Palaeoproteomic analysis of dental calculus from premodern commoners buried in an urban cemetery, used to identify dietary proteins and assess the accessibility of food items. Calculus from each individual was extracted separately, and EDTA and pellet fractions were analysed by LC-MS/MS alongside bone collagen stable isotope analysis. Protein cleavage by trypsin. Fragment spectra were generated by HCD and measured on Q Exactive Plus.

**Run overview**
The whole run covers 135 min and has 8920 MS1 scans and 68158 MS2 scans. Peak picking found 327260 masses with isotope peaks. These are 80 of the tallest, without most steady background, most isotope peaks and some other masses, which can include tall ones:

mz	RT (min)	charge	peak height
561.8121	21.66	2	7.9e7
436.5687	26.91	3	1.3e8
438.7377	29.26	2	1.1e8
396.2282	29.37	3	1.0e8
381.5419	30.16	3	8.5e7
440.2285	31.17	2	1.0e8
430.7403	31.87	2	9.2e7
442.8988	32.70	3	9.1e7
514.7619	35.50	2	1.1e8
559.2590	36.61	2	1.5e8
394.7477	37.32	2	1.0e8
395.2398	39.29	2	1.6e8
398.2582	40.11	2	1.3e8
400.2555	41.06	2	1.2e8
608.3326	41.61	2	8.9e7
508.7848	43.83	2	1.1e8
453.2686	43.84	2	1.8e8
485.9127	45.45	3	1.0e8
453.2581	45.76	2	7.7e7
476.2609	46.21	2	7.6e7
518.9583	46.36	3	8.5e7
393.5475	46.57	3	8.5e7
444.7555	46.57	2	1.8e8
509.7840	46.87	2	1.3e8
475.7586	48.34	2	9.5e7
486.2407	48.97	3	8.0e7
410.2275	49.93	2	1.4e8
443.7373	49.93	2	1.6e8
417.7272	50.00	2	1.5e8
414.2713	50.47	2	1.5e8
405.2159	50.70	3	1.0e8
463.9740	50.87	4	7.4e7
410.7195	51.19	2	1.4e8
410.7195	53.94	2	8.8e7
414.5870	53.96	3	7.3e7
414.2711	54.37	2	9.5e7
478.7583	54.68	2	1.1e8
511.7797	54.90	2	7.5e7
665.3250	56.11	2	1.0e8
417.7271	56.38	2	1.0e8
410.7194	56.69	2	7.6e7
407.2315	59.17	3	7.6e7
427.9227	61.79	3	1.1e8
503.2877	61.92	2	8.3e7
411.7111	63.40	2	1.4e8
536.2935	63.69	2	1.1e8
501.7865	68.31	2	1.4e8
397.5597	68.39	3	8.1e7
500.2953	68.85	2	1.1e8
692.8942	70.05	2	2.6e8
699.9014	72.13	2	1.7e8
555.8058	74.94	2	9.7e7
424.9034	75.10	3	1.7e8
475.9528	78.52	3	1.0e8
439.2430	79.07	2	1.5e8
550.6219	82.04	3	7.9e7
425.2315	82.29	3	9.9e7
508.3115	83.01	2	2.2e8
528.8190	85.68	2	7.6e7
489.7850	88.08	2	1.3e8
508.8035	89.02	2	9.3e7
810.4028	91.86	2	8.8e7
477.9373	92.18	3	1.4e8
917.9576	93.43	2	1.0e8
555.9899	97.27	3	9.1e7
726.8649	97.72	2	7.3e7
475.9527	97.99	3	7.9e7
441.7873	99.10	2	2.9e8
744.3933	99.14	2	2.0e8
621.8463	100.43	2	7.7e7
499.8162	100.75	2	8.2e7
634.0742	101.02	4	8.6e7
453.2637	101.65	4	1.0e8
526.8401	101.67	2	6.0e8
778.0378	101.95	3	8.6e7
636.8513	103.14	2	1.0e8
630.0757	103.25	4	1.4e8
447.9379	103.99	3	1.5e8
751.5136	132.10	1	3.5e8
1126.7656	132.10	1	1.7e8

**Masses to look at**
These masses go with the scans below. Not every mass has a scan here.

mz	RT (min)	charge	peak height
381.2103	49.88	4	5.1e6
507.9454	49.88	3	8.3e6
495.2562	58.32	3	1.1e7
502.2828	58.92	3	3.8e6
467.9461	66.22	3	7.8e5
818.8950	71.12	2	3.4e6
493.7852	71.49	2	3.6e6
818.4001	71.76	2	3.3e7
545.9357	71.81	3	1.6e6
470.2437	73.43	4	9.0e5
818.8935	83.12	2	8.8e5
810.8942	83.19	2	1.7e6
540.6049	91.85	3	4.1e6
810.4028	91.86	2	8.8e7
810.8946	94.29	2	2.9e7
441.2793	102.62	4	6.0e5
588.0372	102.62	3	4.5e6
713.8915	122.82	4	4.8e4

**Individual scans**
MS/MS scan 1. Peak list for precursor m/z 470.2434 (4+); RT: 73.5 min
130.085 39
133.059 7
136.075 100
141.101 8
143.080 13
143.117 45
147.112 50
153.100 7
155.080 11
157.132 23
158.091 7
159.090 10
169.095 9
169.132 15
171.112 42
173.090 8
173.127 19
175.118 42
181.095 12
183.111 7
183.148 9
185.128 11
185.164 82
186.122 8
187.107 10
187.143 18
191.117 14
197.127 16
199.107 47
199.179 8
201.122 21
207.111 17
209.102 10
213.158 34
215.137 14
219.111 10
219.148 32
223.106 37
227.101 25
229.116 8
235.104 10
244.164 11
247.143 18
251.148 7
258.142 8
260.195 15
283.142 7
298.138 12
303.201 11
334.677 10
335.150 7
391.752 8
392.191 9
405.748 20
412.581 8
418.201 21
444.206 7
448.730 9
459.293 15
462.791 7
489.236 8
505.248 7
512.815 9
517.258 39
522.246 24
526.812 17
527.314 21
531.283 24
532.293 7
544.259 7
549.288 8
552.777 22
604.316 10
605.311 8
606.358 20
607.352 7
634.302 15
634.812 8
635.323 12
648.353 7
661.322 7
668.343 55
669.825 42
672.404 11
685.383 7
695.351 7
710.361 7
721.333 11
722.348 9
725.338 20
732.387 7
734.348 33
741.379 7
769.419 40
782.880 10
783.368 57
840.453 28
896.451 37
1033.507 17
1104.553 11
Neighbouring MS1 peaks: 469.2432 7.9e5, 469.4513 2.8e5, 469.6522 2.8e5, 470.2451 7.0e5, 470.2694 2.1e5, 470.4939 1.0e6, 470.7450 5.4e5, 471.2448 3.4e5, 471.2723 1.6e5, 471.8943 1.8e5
Possible peptides: unassigned

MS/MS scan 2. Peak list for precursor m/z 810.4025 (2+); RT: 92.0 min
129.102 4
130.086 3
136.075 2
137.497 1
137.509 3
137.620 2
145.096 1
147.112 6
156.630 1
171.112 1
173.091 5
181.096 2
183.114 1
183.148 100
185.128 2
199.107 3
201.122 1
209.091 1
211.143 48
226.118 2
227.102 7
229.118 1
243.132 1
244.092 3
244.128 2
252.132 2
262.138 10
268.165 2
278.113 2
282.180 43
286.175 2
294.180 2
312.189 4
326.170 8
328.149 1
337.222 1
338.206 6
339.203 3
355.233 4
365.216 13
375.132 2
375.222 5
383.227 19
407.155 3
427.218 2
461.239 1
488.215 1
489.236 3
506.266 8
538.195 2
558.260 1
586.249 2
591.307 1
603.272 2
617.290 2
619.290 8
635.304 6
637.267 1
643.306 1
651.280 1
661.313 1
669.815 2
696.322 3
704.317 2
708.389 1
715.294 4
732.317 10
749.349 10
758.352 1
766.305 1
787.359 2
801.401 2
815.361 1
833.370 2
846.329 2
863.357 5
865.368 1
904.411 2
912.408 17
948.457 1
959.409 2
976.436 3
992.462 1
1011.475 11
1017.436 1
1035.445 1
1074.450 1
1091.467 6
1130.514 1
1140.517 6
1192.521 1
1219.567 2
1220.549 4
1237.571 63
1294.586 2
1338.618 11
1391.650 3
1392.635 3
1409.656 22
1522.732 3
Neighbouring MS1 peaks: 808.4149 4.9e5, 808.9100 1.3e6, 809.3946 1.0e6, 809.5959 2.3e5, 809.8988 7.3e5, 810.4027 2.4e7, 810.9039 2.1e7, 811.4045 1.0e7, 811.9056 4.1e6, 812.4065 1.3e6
Possible peptides: {"PIATPEVYNEMLDK": "confident"}
Identified fragments: 147.11 -> y1 +K | 262.14 -> y2 +D | 375.22 -> y3 +L | 506.27 -> y4 +M | 635.30 -> y5 +E | 749.35 -> y6 +N | 912.41 -> y7 +Y | 1011.48 -> y8 +V | 1140.52 -> y9 +E | 1237.57 -> y10 +P | 619.29 -> y10++ | 1338.62 -> y11 +T | 669.82 -> y11++ | 1409.66 -> y12 +A | 1522.73 -> y13 +I | 211.14 -> b2 +PI | 282.18 -> b3 +A | 383.23 -> b4 +T | 708.39 -> b7 +PEV | 129.10 -> y1-H2O | 130.09 -> y1-NH3 | 244.13 -> y2-H2O | 489.24 -> y4-NH3 | 617.29 -> y5-H2O | 732.32 -> y6-NH3 | 1219.57 -> y10-H2O | 1220.55 -> y10-NH3 | 1391.65 -> y12-H2O | 1392.64 -> y12-NH3 | 696.32 -> y12-H2O++ | 365.22 -> b4-H2O | 591.31 -> b6-H2O | 183.15 -> a2 | 355.23 -> a4 | 801.40 -> p-H2O++ | 145.10 -> int AT-CO | 171.11 -> int TP-CO | 173.09 -> int AT | 181.10 -> int TP-H2O | 185.13 -> int IA | 199.11 -> int TP | 201.12 -> int EV-CO | 209.09 -> int PE-H2O | 227.10 -> int PE | 229.12 -> int EV | 244.09 -> int NE | 268.17 -> int IAT-H2O | 278.11 -> int YN | 286.18 -> int IAT | 326.17 -> int PEV | 328.15 -> int TPE | 375.13 -> int NEM | 407.16 -> int YNE | 427.22 -> int TPEV | 488.22 -> int NEML | 538.20 -> int YNEM | 603.27 -> int PEVYN | 136.08 -> Y immonium

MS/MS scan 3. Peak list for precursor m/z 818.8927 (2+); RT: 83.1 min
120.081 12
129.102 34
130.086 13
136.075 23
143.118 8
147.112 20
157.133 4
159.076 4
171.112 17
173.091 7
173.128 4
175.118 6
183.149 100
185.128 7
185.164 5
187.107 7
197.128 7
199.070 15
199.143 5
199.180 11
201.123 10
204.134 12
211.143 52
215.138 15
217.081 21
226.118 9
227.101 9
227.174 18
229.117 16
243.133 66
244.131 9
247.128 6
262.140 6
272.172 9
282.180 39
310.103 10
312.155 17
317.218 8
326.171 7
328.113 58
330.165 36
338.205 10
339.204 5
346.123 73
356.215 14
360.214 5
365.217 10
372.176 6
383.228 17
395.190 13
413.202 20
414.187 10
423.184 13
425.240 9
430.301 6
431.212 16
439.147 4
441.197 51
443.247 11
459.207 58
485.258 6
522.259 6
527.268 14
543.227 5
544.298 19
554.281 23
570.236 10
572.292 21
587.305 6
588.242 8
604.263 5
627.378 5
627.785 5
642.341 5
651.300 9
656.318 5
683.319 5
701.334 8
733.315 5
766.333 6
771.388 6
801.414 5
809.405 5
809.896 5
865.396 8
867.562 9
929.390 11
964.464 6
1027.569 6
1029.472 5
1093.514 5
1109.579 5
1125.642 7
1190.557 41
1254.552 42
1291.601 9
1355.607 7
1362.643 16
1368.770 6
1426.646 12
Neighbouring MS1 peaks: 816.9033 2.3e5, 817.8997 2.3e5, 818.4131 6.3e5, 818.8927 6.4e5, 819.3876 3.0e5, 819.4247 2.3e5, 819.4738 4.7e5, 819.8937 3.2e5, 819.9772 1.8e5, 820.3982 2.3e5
Relative to scan 2, the neutral mass is about 16.98 Da heavier. Shared peaks include that scan's b2, b3, b4, y1 and y2. Moved by the same mass, divided by the ion's charge: scan 2's y6 to 766.33, y7 to 929.39, y10 to 1254.55, y10++ to 627.79, y11 to 1355.61.
Possible peptides: {"PIATPEVYN(+0.98)EM(+15.99)LDK": "confident"}
Identified fragments: 147.11 -> y1 +K | 262.14 -> y2 +D | 522.26 -> y4 +M(+15.99)L | 651.30 -> y5 +E | 766.33 -> y6 +N(+0.98) | 929.39 -> y7 +Y | 1254.55 -> y10 +PEV | 627.79 -> y10++ | 1355.61 -> y11 +T | 1426.65 -> y12 +A | 211.14 -> b2 +PI | 282.18 -> b3 +A | 383.23 -> b4 +T | 129.10 -> y1-H2O | 130.09 -> y1-NH3 | 244.13 -> y2-H2O | 587.31 -> y5-CH4SO | 865.40 -> y7-CH4SO | 964.46 -> y8-CH4SO | 1190.56 -> y10-CH4SO | 1291.60 -> y11-CH4SO | 1362.64 -> y12-CH4SO | 365.22 -> b4-H2O | 183.15 -> a2 | 326.17 -> int PEV | 604.26 -> int PEVYN(+0.98) | 136.08 -> Y immonium

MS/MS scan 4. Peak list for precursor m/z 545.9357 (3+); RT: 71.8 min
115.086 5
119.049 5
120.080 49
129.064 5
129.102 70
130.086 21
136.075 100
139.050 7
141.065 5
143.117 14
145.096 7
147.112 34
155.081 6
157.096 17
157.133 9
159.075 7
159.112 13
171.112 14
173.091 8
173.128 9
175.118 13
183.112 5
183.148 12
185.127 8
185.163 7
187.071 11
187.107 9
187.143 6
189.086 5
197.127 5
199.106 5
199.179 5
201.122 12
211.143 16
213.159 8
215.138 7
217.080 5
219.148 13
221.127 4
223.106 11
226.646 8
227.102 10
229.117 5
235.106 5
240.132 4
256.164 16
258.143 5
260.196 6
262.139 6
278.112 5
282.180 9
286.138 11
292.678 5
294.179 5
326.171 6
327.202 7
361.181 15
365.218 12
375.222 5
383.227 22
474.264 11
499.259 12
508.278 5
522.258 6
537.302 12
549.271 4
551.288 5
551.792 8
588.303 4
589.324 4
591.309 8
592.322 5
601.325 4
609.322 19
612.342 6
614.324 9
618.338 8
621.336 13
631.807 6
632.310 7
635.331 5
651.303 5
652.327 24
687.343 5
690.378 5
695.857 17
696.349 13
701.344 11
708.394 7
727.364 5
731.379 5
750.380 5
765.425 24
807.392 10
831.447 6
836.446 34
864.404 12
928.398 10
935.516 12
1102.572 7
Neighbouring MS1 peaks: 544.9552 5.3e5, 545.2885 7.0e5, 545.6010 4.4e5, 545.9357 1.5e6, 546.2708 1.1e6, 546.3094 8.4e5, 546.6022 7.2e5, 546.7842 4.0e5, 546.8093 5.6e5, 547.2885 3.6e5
Relative to scan 3, this peptide measures about 0.99 Da lighter. Recurring here: scan 3's b2, b3, b4, y1, y2, y4 and y5. Shifted by that mass: scan 3's y7 to 928.40.
Possible peptides: {"PIATPEVYNEM(+15.99)LDK": "confident"}
Identified fragments: 147.11 -> y1 +K | 262.14 -> y2 +D | 375.22 -> y3 +L | 522.26 -> y4 +M(+15.99) | 651.30 -> y5 +E | 928.40 -> y7 +YN | 211.14 -> b2 +PI | 282.18 -> b3 +A | 383.23 -> b4 +T | 609.32 -> b6 +PE | 708.39 -> b7 +V | 129.10 -> y1-H2O | 130.09 -> y1-NH3 | 701.34 -> y6-CH4SO | 864.40 -> y7-CH4SO | 365.22 -> b4-H2O | 591.31 -> b6-H2O | 690.38 -> b7-H2O | 183.15 -> a2 | 326.17 -> int PEV | 136.08 -> Y immonium

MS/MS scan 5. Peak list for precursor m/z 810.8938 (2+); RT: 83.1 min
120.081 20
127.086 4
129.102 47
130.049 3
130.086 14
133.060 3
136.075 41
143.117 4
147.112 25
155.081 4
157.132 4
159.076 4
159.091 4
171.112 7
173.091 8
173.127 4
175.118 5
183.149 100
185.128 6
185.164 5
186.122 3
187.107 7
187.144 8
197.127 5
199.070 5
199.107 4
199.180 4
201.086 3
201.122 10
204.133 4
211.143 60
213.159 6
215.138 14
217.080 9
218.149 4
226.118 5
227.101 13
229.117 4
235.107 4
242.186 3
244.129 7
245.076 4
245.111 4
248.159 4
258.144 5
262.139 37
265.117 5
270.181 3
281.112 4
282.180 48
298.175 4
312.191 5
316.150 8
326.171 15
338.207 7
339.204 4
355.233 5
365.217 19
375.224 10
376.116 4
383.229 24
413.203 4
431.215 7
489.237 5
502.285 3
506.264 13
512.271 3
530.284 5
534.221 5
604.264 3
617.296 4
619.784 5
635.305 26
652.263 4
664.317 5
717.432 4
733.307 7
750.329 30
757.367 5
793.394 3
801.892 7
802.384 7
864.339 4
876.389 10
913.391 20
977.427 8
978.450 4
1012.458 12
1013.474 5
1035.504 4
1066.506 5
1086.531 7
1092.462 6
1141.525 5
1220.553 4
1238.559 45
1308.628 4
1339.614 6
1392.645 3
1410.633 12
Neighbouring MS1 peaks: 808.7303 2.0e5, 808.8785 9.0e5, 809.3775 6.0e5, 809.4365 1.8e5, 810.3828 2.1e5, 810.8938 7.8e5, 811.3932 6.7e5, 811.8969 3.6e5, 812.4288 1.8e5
Compared with scan 2, this peptide measures about 0.98 Da heavier. Recurring here: that scan's b2, b3, b4, y1, y2, y3, y4 and y5. Shifted by that mass, divided by the ion's charge: that scan's y6 to 750.33, y7 to 913.39, y8 to 1012.46, y10 to 1238.56, y10++ to 619.78.
Possible peptides: {"PIATPEVYN(+0.98)EMLDK": "confident"}
Identified fragments: 147.11 -> y1 +K | 262.14 -> y2 +D | 375.22 -> y3 +L | 506.26 -> y4 +M | 635.31 -> y5 +E | 750.33 -> y6 +N(+0.98) | 913.39 -> y7 +Y | 1012.46 -> y8 +V | 1238.56 -> y10 +PE | 619.78 -> y10++ | 1339.61 -> y11 +T | 1410.63 -> y12 +A | 211.14 -> b2 +PI | 282.18 -> b3 +A | 383.23 -> b4 +T | 129.10 -> y1-H2O | 130.09 -> y1-NH3 | 244.13 -> y2-H2O | 245.11 -> y2-NH3 | 489.24 -> y4-NH3 | 617.30 -> y5-H2O | 733.31 -> y6-NH3 | 1220.55 -> y10-H2O | 1392.65 -> y12-H2O | 365.22 -> b4-H2O | 183.15 -> a2 | 355.23 -> a4 | 801.89 -> p-H2O++ | 802.38 -> p-NH3++ | 155.08 -> int AT-H2O | 157.13 -> int IA-CO | 171.11 -> int TP-CO | 173.09 -> int AT | 185.13 -> int IA | 199.11 -> int TP | 201.12 -> int EV-CO | 217.08 -> int N(+0.98)E-CO | 227.10 -> int PE | 229.12 -> int EV | 245.08 -> int N(+0.98)E | 326.17 -> int PEV | 376.12 -> int N(+0.98)EM | 136.08 -> Y immonium

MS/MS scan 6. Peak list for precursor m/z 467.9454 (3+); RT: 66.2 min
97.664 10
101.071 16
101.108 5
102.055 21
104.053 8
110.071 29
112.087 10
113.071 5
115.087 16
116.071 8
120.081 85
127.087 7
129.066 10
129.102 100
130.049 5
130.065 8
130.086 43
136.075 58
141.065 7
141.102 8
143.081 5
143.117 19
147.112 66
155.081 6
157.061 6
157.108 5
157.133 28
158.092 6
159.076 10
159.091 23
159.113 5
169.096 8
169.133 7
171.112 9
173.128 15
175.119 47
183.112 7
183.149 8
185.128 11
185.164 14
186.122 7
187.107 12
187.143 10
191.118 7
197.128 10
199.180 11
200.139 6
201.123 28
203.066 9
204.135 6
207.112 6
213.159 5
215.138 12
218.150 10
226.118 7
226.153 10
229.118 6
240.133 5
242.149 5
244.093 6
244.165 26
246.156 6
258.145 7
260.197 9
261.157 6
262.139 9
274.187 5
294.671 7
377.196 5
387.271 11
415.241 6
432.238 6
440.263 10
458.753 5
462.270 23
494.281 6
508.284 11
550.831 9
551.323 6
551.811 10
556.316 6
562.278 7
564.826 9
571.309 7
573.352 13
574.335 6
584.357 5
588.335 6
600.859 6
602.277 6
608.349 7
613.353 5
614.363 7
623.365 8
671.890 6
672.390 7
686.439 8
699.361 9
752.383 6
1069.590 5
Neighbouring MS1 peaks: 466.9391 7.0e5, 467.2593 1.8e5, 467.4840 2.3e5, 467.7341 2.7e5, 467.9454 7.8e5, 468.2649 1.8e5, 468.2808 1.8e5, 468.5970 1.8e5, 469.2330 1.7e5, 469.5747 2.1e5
Possible peptides: {"RQFRQLWIVR": "confident"}
Identified fragments: 175.12 -> y1 +R | 274.19 -> y2 +V | 387.27 -> y3 +I | 573.35 -> y4 +W | 686.44 -> y5 +L | 623.37 -> y9++ | 432.24 -> b3 +RQF | 588.34 -> b4 +R | 294.67 -> b4++ | 415.24 -> b6++ +QL | 508.28 -> b7++ +W | 564.83 -> b8++ +I | 614.36 -> b9++ +V | 157.11 -> y1-H2O | 158.09 -> y1-NH3 | 556.32 -> y4-NH3 | 550.83 -> y8-NH3++ | 571.31 -> b4-NH3 | 699.36 -> b5-NH3 | 462.27 -> p-NH3+++ | 101.07 -> Q immonium | 112.09 -> R-NH3 immonium | 120.08 -> F immonium | 159.09 -> W immonium

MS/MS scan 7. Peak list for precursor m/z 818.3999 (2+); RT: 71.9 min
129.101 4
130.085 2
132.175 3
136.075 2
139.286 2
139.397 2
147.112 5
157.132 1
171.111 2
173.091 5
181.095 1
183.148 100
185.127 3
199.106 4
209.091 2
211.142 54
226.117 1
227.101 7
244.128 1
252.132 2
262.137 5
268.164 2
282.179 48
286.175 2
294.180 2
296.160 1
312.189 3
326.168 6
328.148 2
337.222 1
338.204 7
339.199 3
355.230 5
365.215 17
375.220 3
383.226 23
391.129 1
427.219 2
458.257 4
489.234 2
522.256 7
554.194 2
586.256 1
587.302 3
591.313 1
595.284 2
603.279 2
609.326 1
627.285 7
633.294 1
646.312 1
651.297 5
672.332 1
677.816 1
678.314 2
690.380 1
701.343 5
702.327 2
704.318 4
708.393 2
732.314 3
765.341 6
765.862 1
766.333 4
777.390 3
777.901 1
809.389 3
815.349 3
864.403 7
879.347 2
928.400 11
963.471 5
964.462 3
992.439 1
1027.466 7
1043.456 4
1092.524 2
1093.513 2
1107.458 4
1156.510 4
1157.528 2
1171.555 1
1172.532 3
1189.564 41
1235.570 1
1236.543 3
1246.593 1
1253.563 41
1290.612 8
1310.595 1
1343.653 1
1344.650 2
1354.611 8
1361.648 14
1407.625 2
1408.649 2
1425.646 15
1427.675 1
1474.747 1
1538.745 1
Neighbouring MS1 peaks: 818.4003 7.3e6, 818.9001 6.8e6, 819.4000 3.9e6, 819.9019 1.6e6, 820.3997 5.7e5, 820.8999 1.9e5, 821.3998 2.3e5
Same neutral mass as scan 4, in a different charge state and at about the same time. Recurring here: that scan's b6, b7, y1, y2, y3, y4, y5 and y7.
Possible peptides: {"PIATPEVYNEM(+15.99)LDK": "confident"}
Identified fragments: 147.11 -> y1 +K | 262.14 -> y2 +D | 375.22 -> y3 +L | 522.26 -> y4 +M(+15.99) | 651.30 -> y5 +E | 765.34 -> y6 +N | 928.40 -> y7 +Y | 1027.47 -> y8 +V | 1156.51 -> y9 +E | 1253.56 -> y10 +P | 627.29 -> y10++ | 1354.61 -> y11 +T | 1425.65 -> y12 +A | 211.14 -> b2 +PI | 282.18 -> b3 +A | 383.23 -> b4 +T | 609.33 -> b6 +PE | 708.39 -> b7 +V | 129.10 -> y1-H2O | 130.09 -> y1-NH3 | 244.13 -> y2-H2O | 458.26 -> y4-CH4SO | 587.30 -> y5-CH4SO | 701.34 -> y6-CH4SO | 864.40 -> y7-CH4SO | 963.47 -> y8-CH4SO | 1189.56 -> y10-CH4SO | 1236.54 -> y10-NH3 | 595.28 -> y10-CH4SO++ | 1290.61 -> y11-CH4SO | 1361.65 -> y12-CH4SO | 1407.63 -> y12-H2O | 704.32 -> y12-H2O++ | 365.22 -> b4-H2O | 591.31 -> b6-H2O | 690.38 -> b7-H2O | 183.15 -> a2 | 355.23 -> a4 | 809.39 -> p-H2O++ | 157.13 -> int IA-CO | 171.11 -> int TP-CO | 173.09 -> int AT | 181.10 -> int TP-H2O | 185.13 -> int IA | 199.11 -> int TP | 209.09 -> int PE-H2O | 227.10 -> int PE | 268.16 -> int IAT-H2O | 286.18 -> int IAT | 326.17 -> int PEV | 328.15 -> int TPE | 427.22 -> int TPEV | 489.23 -> int PEVY | 732.31 -> int PEVYNE | 136.08 -> Y immonium

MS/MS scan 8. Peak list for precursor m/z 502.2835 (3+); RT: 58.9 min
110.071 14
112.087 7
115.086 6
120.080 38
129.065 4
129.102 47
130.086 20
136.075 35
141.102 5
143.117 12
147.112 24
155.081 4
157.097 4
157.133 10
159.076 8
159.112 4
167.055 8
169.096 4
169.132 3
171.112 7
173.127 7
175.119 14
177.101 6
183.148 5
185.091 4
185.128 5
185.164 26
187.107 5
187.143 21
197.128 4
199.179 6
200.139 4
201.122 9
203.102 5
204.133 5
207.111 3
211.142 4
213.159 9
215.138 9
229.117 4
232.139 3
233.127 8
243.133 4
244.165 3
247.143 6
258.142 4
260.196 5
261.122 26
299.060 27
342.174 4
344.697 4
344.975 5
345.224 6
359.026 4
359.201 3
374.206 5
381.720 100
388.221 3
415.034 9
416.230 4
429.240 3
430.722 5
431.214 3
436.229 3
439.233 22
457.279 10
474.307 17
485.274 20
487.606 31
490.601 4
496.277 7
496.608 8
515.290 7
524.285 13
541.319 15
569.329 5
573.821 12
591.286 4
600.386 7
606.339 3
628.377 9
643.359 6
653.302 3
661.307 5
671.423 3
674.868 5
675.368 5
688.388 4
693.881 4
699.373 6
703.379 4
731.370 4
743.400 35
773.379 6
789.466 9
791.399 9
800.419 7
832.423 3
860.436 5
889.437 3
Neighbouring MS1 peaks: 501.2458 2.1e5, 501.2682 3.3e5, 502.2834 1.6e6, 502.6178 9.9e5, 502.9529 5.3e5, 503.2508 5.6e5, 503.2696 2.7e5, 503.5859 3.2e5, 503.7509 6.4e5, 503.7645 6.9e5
Possible peptides: {"TTRVGIN(+0.98)GFGRIGR": "confident"}
Identified fragments: 175.12 -> y1 +R | 232.14 -> y2 +G | 345.22 -> y3 +I | 381.72 -> y7++ | 439.23 -> y8++ +N(+0.98) | 524.29 -> y10++ +GI | 573.82 -> y11++ +V | 203.10 -> b2 +TT | 359.20 -> b3 +R | 515.29 -> b5 +VG | 628.38 -> b6 +I | 743.40 -> b7 +N(+0.98) | 800.42 -> b8 +G | 541.32 -> y5-NH3 | 688.39 -> y6-NH3 | 344.70 -> y6-NH3++ | 860.44 -> y8-NH3 | 430.72 -> y8-NH3++ | 643.36 -> y12-NH3++ | 693.88 -> y13-NH3++ | 185.09 -> b2-H2O | 342.17 -> b3-NH3 | 496.28 -> p-H2O+++ | 496.61 -> p-NH3+++ | 112.09 -> R-NH3 immonium | 120.08 -> F immonium

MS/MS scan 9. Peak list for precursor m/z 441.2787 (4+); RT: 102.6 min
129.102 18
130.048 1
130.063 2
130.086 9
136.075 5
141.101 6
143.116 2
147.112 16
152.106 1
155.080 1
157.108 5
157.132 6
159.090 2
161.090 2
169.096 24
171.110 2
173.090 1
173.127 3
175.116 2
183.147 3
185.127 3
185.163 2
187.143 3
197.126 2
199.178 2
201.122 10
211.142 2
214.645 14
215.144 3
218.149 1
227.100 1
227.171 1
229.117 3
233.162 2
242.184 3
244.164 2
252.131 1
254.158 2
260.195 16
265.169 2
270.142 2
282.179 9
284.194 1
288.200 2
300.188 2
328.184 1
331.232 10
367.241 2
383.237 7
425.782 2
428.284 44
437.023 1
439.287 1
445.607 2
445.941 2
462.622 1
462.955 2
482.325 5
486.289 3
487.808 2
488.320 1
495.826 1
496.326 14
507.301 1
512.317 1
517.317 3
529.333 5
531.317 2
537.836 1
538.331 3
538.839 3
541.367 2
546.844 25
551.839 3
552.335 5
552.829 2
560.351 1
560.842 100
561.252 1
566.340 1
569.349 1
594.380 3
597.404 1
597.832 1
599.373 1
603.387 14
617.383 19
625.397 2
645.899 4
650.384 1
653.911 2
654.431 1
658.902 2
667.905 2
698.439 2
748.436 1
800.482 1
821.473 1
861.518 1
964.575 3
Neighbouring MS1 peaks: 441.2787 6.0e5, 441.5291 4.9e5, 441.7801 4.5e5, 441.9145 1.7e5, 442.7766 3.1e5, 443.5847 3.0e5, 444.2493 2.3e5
Possible peptides: {"RPIELRLLEITPALK": "confident"}
Identified fragments: 147.11 -> y1 +K | 260.20 -> y2 +L | 331.23 -> y3 +A | 428.28 -> y4 +P | 214.65 -> y4++ | 529.33 -> y5 +T | 265.17 -> y5++ | 254.16 -> b2 +RP | 367.24 -> b3 +I | 383.24 -> b6++ +ELR | 560.84 -> b9++ +LLE | 617.38 -> b10++ +I | 667.91 -> b11++ +T | 445.61 -> b11+++ | 129.10 -> y1-H2O | 130.09 -> y1-NH3 | 242.18 -> y2-H2O | 748.44 -> b6-NH3 | 861.52 -> b7-NH3 | 487.81 -> b8-NH3++ | 551.84 -> b9-H2O++ | 658.90 -> b11-H2O++ | 437.02 -> p-NH3++++ | 141.10 -> int PA-CO | 157.13 -> int AL-CO | 169.10 -> int PA | 183.15 -> int PI-CO | 185.13 -> int AL | 199.18 -> int LL-CO | 211.14 -> int PI | 227.17 -> int LL | 252.13 -> int TPA-H2O | 270.14 -> int TPA | 282.18 -> int PAL | 512.32 -> int IELR | 445.94 -> b11+++ isotope

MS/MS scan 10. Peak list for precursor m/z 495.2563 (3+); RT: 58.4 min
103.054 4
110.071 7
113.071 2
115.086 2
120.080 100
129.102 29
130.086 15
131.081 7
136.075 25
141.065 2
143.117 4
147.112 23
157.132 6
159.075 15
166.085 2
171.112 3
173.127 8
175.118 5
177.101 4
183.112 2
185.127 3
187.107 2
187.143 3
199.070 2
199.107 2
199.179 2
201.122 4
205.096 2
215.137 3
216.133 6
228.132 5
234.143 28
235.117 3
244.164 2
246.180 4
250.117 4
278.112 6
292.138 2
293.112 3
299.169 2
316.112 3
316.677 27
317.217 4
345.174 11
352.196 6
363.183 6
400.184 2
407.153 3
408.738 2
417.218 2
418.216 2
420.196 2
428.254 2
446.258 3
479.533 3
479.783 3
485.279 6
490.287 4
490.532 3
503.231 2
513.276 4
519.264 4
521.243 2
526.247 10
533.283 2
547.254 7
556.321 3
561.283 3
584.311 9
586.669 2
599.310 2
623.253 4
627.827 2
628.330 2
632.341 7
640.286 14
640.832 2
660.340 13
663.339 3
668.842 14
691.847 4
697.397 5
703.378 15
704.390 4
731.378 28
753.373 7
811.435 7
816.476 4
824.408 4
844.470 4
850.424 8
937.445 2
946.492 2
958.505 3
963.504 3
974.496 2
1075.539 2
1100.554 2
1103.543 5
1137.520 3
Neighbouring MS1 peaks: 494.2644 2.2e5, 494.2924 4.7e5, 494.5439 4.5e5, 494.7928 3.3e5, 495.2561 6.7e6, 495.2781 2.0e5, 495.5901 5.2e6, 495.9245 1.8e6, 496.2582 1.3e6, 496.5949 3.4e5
Possible peptides: {"TGAGPHIFAADEAVK": "confident"}
Identified fragments: 147.11 -> y1 +K | 246.18 -> y2 +V | 317.22 -> y3 +A | 446.26 -> y4 +E | 561.28 -> y5 +D | 850.42 -> y8 +FAA | 963.50 -> y9 +I | 1100.55 -> y10 +H | 599.31 -> y11++ +P | 627.83 -> y12++ +G | 663.34 -> y13++ +A | 691.85 -> y14++ +G | 159.08 -> b2 +TG | 521.24 -> b6 | 129.10 -> y1-H2O | 130.09 -> y1-NH3 | 428.25 -> y4-H2O | 946.49 -> y9-NH3 | 141.07 -> b2-H2O | 503.23 -> b6-H2O | 131.08 -> a2 | 292.14 -> int GPH | 316.11 -> int ADE | 110.07 -> H immonium | 120.08 -> F immonium | 628.33 -> y12++ isotope

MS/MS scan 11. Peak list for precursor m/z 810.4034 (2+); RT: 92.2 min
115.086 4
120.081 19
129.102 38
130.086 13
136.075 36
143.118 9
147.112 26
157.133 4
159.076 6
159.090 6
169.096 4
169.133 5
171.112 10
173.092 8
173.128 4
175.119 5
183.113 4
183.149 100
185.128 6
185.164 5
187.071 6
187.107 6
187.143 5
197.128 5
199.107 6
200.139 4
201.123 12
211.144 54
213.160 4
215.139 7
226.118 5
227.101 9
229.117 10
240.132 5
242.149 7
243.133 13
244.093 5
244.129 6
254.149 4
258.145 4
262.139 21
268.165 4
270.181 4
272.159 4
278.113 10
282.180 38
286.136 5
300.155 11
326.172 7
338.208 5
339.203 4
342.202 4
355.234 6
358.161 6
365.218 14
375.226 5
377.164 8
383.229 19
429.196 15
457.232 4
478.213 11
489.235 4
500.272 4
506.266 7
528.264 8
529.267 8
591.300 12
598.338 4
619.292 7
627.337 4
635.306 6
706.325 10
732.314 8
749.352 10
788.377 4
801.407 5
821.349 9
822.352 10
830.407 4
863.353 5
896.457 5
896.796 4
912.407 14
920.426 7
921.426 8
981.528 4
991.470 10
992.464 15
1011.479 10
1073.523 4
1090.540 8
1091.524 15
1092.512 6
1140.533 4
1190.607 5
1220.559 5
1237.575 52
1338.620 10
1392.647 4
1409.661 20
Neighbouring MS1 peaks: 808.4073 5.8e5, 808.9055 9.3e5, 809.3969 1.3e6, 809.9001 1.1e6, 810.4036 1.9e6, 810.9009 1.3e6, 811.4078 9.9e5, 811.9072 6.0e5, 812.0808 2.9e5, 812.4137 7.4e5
The same precursor as scan 2 and at about the same time. Shared peaks include that scan's y6, y7, y8, y9, y10, y10++, y11 and y12.
Possible peptides: {"PIATPEVYNEMLDK": "confident"}
Identified fragments: 147.11 -> y1 +K | 262.14 -> y2 +D | 375.23 -> y3 +L | 506.27 -> y4 +M | 635.31 -> y5 +E | 749.35 -> y6 +N | 912.41 -> y7 +Y | 1011.48 -> y8 +V | 1140.53 -> y9 +E | 1237.58 -> y10 +P | 619.29 -> y10++ | 1338.62 -> y11 +T | 1409.66 -> y12 +A | 211.14 -> b2 +PI | 282.18 -> b3 +A | 383.23 -> b4 +T | 129.10 -> y1-H2O | 130.09 -> y1-NH3 | 244.13 -> y2-H2O | 489.24 -> y4-NH3 | 1220.56 -> y10-NH3 | 365.22 -> b4-H2O | 183.15 -> a2 | 355.23 -> a4 | 157.13 -> int IA-CO | 171.11 -> int TP-CO | 173.09 -> int AT | 185.13 -> int IA | 199.11 -> int TP | 201.12 -> int EV-CO | 227.10 -> int PE | 229.12 -> int EV | 244.09 -> int NE | 278.11 -> int YN | 326.17 -> int PEV | 732.31 -> int PEVYNE | 136.08 -> Y immonium

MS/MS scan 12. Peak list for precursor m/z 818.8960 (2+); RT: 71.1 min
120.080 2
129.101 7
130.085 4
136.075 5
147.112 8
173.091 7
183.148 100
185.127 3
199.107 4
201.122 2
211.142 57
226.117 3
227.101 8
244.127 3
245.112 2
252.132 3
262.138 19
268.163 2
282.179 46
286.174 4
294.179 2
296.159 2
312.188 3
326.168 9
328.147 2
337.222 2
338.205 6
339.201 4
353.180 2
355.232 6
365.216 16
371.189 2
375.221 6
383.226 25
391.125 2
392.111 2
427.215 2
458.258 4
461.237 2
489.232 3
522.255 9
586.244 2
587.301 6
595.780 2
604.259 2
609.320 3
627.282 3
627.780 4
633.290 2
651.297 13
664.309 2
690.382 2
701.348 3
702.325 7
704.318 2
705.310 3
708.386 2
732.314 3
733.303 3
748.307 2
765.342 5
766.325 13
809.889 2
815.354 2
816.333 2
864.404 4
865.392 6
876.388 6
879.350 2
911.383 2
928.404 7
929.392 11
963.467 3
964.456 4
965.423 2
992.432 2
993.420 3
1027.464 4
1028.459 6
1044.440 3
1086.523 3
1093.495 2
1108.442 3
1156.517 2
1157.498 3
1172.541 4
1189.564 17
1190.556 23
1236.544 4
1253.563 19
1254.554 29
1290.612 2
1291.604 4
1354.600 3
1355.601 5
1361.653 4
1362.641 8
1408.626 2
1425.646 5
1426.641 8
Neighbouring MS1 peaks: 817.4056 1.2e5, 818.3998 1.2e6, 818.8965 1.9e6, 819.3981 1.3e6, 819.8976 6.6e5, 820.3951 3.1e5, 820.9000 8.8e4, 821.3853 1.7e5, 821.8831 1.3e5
Same precursor as scan 3, but 12 min earlier. Shared peaks include scan 3's y4, y5, y6, y7, y10, y10++, y11 and y12.
Possible peptides: {"PIATPEVYN(+0.98)EM(+15.99)LDK": "probable"}
Identified fragments: 147.11 -> y1 +K | 262.14 -> y2 +D | 375.22 -> y3 +L | 522.26 -> y4 +M(+15.99) | 651.30 -> y5 +E | 766.33 -> y6 +N(+0.98) | 929.39 -> y7 +Y | 1028.46 -> y8 +V | 1157.50 -> y9 +E | 1254.55 -> y10 +P | 627.78 -> y10++ | 1355.60 -> y11 +T | 1426.64 -> y12 +A | 211.14 -> b2 +PI | 282.18 -> b3 +A | 383.23 -> b4 +T | 609.32 -> b6 +PE | 708.39 -> b7 +V | 129.10 -> y1-H2O | 130.09 -> y1-NH3 | 244.13 -> y2-H2O | 245.11 -> y2-NH3 | 458.26 -> y4-CH4SO | 587.30 -> y5-CH4SO | 633.29 -> y5-H2O | 702.33 -> y6-CH4SO | 748.31 -> y6-H2O | 865.39 -> y7-CH4SO | 911.38 -> y7-H2O | 964.46 -> y8-CH4SO | 1093.50 -> y9-CH4SO | 1190.56 -> y10-CH4SO | 1236.54 -> y10-H2O | 595.78 -> y10-CH4SO++ | 1291.60 -> y11-CH4SO | 1362.64 -> y12-CH4SO | 1408.63 -> y12-H2O | 705.31 -> y12-NH3++ | 365.22 -> b4-H2O | 690.38 -> b7-H2O | 183.15 -> a2 | 355.23 -> a4 | 809.89 -> p-H2O++ | 173.09 -> int AT | 185.13 -> int IA | 199.11 -> int TP | 227.10 -> int PE | 268.16 -> int IAT-H2O | 286.17 -> int IAT | 326.17 -> int PEV | 328.15 -> int TPE | 392.11 -> int N(+0.98)EM(+15.99) | 427.22 -> int TPEV | 489.23 -> int PEVY | 604.26 -> int PEVYN(+0.98) | 733.30 -> int PEVYN(+0.98)E | 136.08 -> Y immonium

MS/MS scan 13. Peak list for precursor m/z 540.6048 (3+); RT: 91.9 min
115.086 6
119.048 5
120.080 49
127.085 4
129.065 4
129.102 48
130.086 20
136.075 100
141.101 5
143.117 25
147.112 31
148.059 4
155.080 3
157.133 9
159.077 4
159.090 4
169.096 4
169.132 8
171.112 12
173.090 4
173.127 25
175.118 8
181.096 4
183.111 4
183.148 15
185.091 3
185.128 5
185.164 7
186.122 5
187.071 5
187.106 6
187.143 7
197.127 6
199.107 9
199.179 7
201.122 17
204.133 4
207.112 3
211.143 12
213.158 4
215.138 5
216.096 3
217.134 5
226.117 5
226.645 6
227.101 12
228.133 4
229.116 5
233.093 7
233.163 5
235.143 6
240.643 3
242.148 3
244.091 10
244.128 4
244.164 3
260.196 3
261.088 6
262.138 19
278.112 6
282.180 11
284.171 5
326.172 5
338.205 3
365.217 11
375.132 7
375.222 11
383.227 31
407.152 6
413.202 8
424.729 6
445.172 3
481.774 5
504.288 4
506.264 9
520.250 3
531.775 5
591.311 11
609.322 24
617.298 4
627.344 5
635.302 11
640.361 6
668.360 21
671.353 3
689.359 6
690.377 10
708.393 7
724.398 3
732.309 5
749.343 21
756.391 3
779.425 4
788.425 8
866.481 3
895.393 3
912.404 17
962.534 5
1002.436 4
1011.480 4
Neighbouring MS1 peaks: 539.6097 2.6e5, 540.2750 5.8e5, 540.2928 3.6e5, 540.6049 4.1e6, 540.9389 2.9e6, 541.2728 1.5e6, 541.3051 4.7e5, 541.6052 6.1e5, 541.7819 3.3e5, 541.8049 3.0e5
The same neutral mass as scan 11, at another charge and at about the same time. Shared peaks include that scan's y1, y2, y3, y4, y5, y6, y7 and y8.
Possible peptides: {"PIATPEVYNEMLDK": "confident"}
Identified fragments: 147.11 -> y1 +K | 262.14 -> y2 +D | 375.22 -> y3 +L | 506.26 -> y4 +M | 635.30 -> y5 +E | 749.34 -> y6 +N | 912.40 -> y7 +Y | 1011.48 -> y8 +V | 211.14 -> b2 +PI | 282.18 -> b3 +A | 383.23 -> b4 +T | 609.32 -> b6 +PE | 708.39 -> b7 +V | 129.10 -> y1-H2O | 130.09 -> y1-NH3 | 244.13 -> y2-H2O | 617.30 -> y5-H2O | 732.31 -> y6-NH3 | 895.39 -> y7-NH3 | 365.22 -> b4-H2O | 591.31 -> b6-H2O | 690.38 -> b7-H2O | 183.15 -> a2 | 155.08 -> int AT-H2O | 157.13 -> int IA-CO | 171.11 -> int TP-CO | 173.09 -> int AT | 181.10 -> int TP-H2O | 185.13 -> int IA | 199.11 -> int TP | 201.12 -> int EV-CO | 216.10 -> int NE-CO | 227.10 -> int PE | 229.12 -> int EV | 233.09 -> int EM-CO | 244.09 -> int NE | 261.09 -> int EM | 278.11 -> int YN | 326.17 -> int PEV | 375.13 -> int NEM | 407.15 -> int YNE | 136.08 -> Y immonium

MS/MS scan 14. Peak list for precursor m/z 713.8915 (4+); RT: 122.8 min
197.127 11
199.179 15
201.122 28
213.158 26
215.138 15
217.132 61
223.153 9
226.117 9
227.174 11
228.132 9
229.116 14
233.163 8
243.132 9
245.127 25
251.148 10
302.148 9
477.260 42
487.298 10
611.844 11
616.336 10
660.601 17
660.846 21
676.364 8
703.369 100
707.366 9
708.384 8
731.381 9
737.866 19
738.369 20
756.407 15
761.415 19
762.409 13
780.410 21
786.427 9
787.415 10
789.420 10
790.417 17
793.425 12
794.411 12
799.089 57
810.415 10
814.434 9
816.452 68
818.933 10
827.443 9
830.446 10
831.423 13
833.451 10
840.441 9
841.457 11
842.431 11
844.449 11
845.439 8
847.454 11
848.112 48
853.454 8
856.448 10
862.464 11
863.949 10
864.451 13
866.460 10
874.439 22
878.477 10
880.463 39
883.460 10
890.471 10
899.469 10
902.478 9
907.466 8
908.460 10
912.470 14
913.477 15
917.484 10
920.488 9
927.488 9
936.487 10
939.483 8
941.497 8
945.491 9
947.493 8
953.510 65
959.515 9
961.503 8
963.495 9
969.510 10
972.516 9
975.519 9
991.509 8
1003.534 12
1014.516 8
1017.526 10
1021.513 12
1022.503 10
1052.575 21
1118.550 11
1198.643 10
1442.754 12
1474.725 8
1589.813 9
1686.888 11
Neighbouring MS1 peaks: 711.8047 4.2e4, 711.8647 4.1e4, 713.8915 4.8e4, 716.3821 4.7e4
Possible peptides: {"LVPFGAFVRVEDGIEGLVHISELAQR with an M+1 precursor": "probable"}
Identified fragments: 487.30 -> y4 | 616.34 -> y5 +E | 703.37 -> y6 +S | 816.45 -> y7 +I | 953.51 -> y8 +H | 477.26 -> y8++ | 1052.58 -> y9 +V | 611.84 -> y11++ +GL | 676.36 -> y12++ +E | 761.42 -> y14++ +GI | 818.93 -> y15++ +D | 883.46 -> y16++ +E | 756.41 -> y20+++ | 799.09 -> y22+++ +GA | 848.11 -> y23+++ +F | 880.46 -> y24+++ +P | 660.60 -> y24++++ | 913.48 -> y25+++ +V | 213.16 -> b2 +LV | 1686.89 -> b16 | 936.49 -> y8-NH3 | 810.42 -> y15-NH3++ | 874.44 -> y16-H2O++ | 1198.64 -> b11-NH3 | 941.50 -> b18-NH3++ | 197.13 -> int VP | 201.12 -> int IS | 215.14 -> int IE-CO | 217.13 -> int PF-CO | 223.15 -> int HI-CO | 229.12 -> int VE | 243.13 -> int IE | 245.13 -> int PF | 251.15 -> int HI | 302.15 -> int PFG | 660.85 -> y24++++ isotope

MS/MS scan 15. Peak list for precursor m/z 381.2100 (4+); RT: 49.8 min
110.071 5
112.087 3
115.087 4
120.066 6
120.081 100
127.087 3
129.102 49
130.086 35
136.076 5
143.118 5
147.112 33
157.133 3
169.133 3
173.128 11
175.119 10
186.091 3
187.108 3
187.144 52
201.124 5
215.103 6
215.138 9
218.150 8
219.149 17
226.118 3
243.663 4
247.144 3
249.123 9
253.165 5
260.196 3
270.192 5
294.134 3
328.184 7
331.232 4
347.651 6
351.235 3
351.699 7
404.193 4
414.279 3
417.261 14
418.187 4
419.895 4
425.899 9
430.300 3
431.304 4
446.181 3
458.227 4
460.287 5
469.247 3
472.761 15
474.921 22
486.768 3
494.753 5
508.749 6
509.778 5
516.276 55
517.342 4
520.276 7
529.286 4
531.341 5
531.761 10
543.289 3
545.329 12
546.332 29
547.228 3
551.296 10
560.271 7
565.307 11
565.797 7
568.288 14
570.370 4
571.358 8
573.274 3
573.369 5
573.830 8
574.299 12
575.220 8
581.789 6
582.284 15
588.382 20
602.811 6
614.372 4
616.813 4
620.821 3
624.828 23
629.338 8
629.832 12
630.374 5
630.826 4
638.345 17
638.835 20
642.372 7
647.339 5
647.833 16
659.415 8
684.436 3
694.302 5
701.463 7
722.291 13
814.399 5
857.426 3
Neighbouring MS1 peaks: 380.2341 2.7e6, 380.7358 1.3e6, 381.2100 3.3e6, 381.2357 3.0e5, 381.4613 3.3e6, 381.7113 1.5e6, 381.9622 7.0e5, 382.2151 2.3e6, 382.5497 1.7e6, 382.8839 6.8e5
Possible peptides: {"VFERC(+57.02)ELARTLK": "confident"}
Identified fragments: 147.11 -> y1 +K | 260.20 -> y2 +L | 517.34 -> y4 +RT | 588.38 -> y5 +A | 701.46 -> y6 +L | 351.24 -> y6++ | 573.83 -> y9++ +RC(+57.02)E | 638.35 -> y10++ +E | 425.90 -> y10+++ | 474.92 -> y11+++ +F | 247.14 -> b2 +VF | 129.10 -> y1-H2O | 130.09 -> y1-NH3 | 570.37 -> y5-H2O | 571.36 -> y5-NH3 | 684.44 -> y6-NH3 | 486.77 -> y8-H2O++ | 565.31 -> y9-NH3++ | 629.34 -> y10-H2O++ | 629.83 -> y10-NH3++ | 219.15 -> a2 | 446.18 -> int ERC(+57.02) | 575.22 -> int ERC(+57.02)E | 112.09 -> R-NH3 immonium | 120.08 -> F immonium

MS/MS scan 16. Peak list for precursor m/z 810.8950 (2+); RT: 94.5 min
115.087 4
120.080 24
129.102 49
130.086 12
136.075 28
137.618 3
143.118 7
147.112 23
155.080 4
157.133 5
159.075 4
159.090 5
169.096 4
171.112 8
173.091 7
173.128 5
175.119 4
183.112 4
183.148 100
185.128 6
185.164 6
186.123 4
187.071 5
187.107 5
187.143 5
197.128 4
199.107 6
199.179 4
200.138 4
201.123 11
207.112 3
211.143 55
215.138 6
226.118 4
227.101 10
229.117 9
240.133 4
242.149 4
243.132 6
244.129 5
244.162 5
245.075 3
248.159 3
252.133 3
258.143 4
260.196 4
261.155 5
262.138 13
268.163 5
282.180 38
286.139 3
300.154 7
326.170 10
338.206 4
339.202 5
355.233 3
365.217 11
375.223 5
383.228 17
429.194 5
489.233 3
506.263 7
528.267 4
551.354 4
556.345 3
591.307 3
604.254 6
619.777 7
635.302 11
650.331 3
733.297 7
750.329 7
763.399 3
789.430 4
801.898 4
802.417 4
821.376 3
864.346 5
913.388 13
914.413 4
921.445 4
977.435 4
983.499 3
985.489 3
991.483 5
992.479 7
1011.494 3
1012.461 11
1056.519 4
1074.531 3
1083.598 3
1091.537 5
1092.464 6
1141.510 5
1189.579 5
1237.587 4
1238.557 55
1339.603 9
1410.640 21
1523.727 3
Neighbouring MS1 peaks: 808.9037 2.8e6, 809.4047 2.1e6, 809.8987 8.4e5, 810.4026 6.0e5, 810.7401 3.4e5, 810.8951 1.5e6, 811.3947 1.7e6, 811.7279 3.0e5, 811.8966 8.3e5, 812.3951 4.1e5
Same precursor as scan 5, but 11 min later. Recurring here: that scan's y5, y6, y7, y8, y10, y10++, y11 and y12.
Possible peptides: {"PIATPEVYN(+0.98)EMLDK": "confident"}
Identified fragments: 147.11 -> y1 +K | 262.14 -> y2 +D | 375.22 -> y3 +L | 506.26 -> y4 +M | 635.30 -> y5 +E | 750.33 -> y6 +N(+0.98) | 913.39 -> y7 +Y | 1012.46 -> y8 +V | 1141.51 -> y9 +E | 1238.56 -> y10 +P | 619.78 -> y10++ | 1339.60 -> y11 +T | 1410.64 -> y12 +A | 1523.73 -> y13 +I | 211.14 -> b2 +PI | 282.18 -> b3 +A | 383.23 -> b4 +T | 129.10 -> y1-H2O | 130.09 -> y1-NH3 | 244.13 -> y2-H2O | 489.23 -> y4-NH3 | 733.30 -> y6-NH3 | 365.22 -> b4-H2O | 591.31 -> b6-H2O | 183.15 -> a2 | 355.23 -> a4 | 155.08 -> int AT-H2O | 157.13 -> int IA-CO | 171.11 -> int TP-CO | 173.09 -> int AT | 185.13 -> int IA | 199.11 -> int TP | 201.12 -> int EV-CO | 227.10 -> int PE | 229.12 -> int EV | 245.08 -> int N(+0.98)E | 326.17 -> int PEV | 604.25 -> int PEVYN(+0.98) | 136.08 -> Y immonium

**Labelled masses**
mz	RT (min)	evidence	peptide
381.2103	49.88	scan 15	VFERC(+57.02)ELARTLK
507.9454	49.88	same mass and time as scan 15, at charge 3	VFERC(+57.02)ELARTLK
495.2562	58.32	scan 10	TGAGPHIFAADEAVK
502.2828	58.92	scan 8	TTRVGIN(+0.98)GFGRIGR
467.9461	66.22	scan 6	RQFRQLWIVR
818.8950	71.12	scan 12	PIATPEVYN(+0.98)EM(+15.99)LDK
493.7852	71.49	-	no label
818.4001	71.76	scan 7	PIATPEVYNEM(+15.99)LDK
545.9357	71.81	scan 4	PIATPEVYNEM(+15.99)LDK
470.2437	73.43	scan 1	no label
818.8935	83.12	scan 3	PIATPEVYN(+0.98)EM(+15.99)LDK
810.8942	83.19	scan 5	PIATPEVYN(+0.98)EMLDK
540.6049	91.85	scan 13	PIATPEVYNEMLDK
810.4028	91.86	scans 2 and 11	PIATPEVYNEMLDK
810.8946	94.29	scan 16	PIATPEVYN(+0.98)EMLDK
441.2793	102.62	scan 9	RPIELRLLEITPALK
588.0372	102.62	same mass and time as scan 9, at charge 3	RPIELRLLEITPALK
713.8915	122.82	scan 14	LVPFGAFVRVEDGIEGLVHISELAQR with an M+1 precursor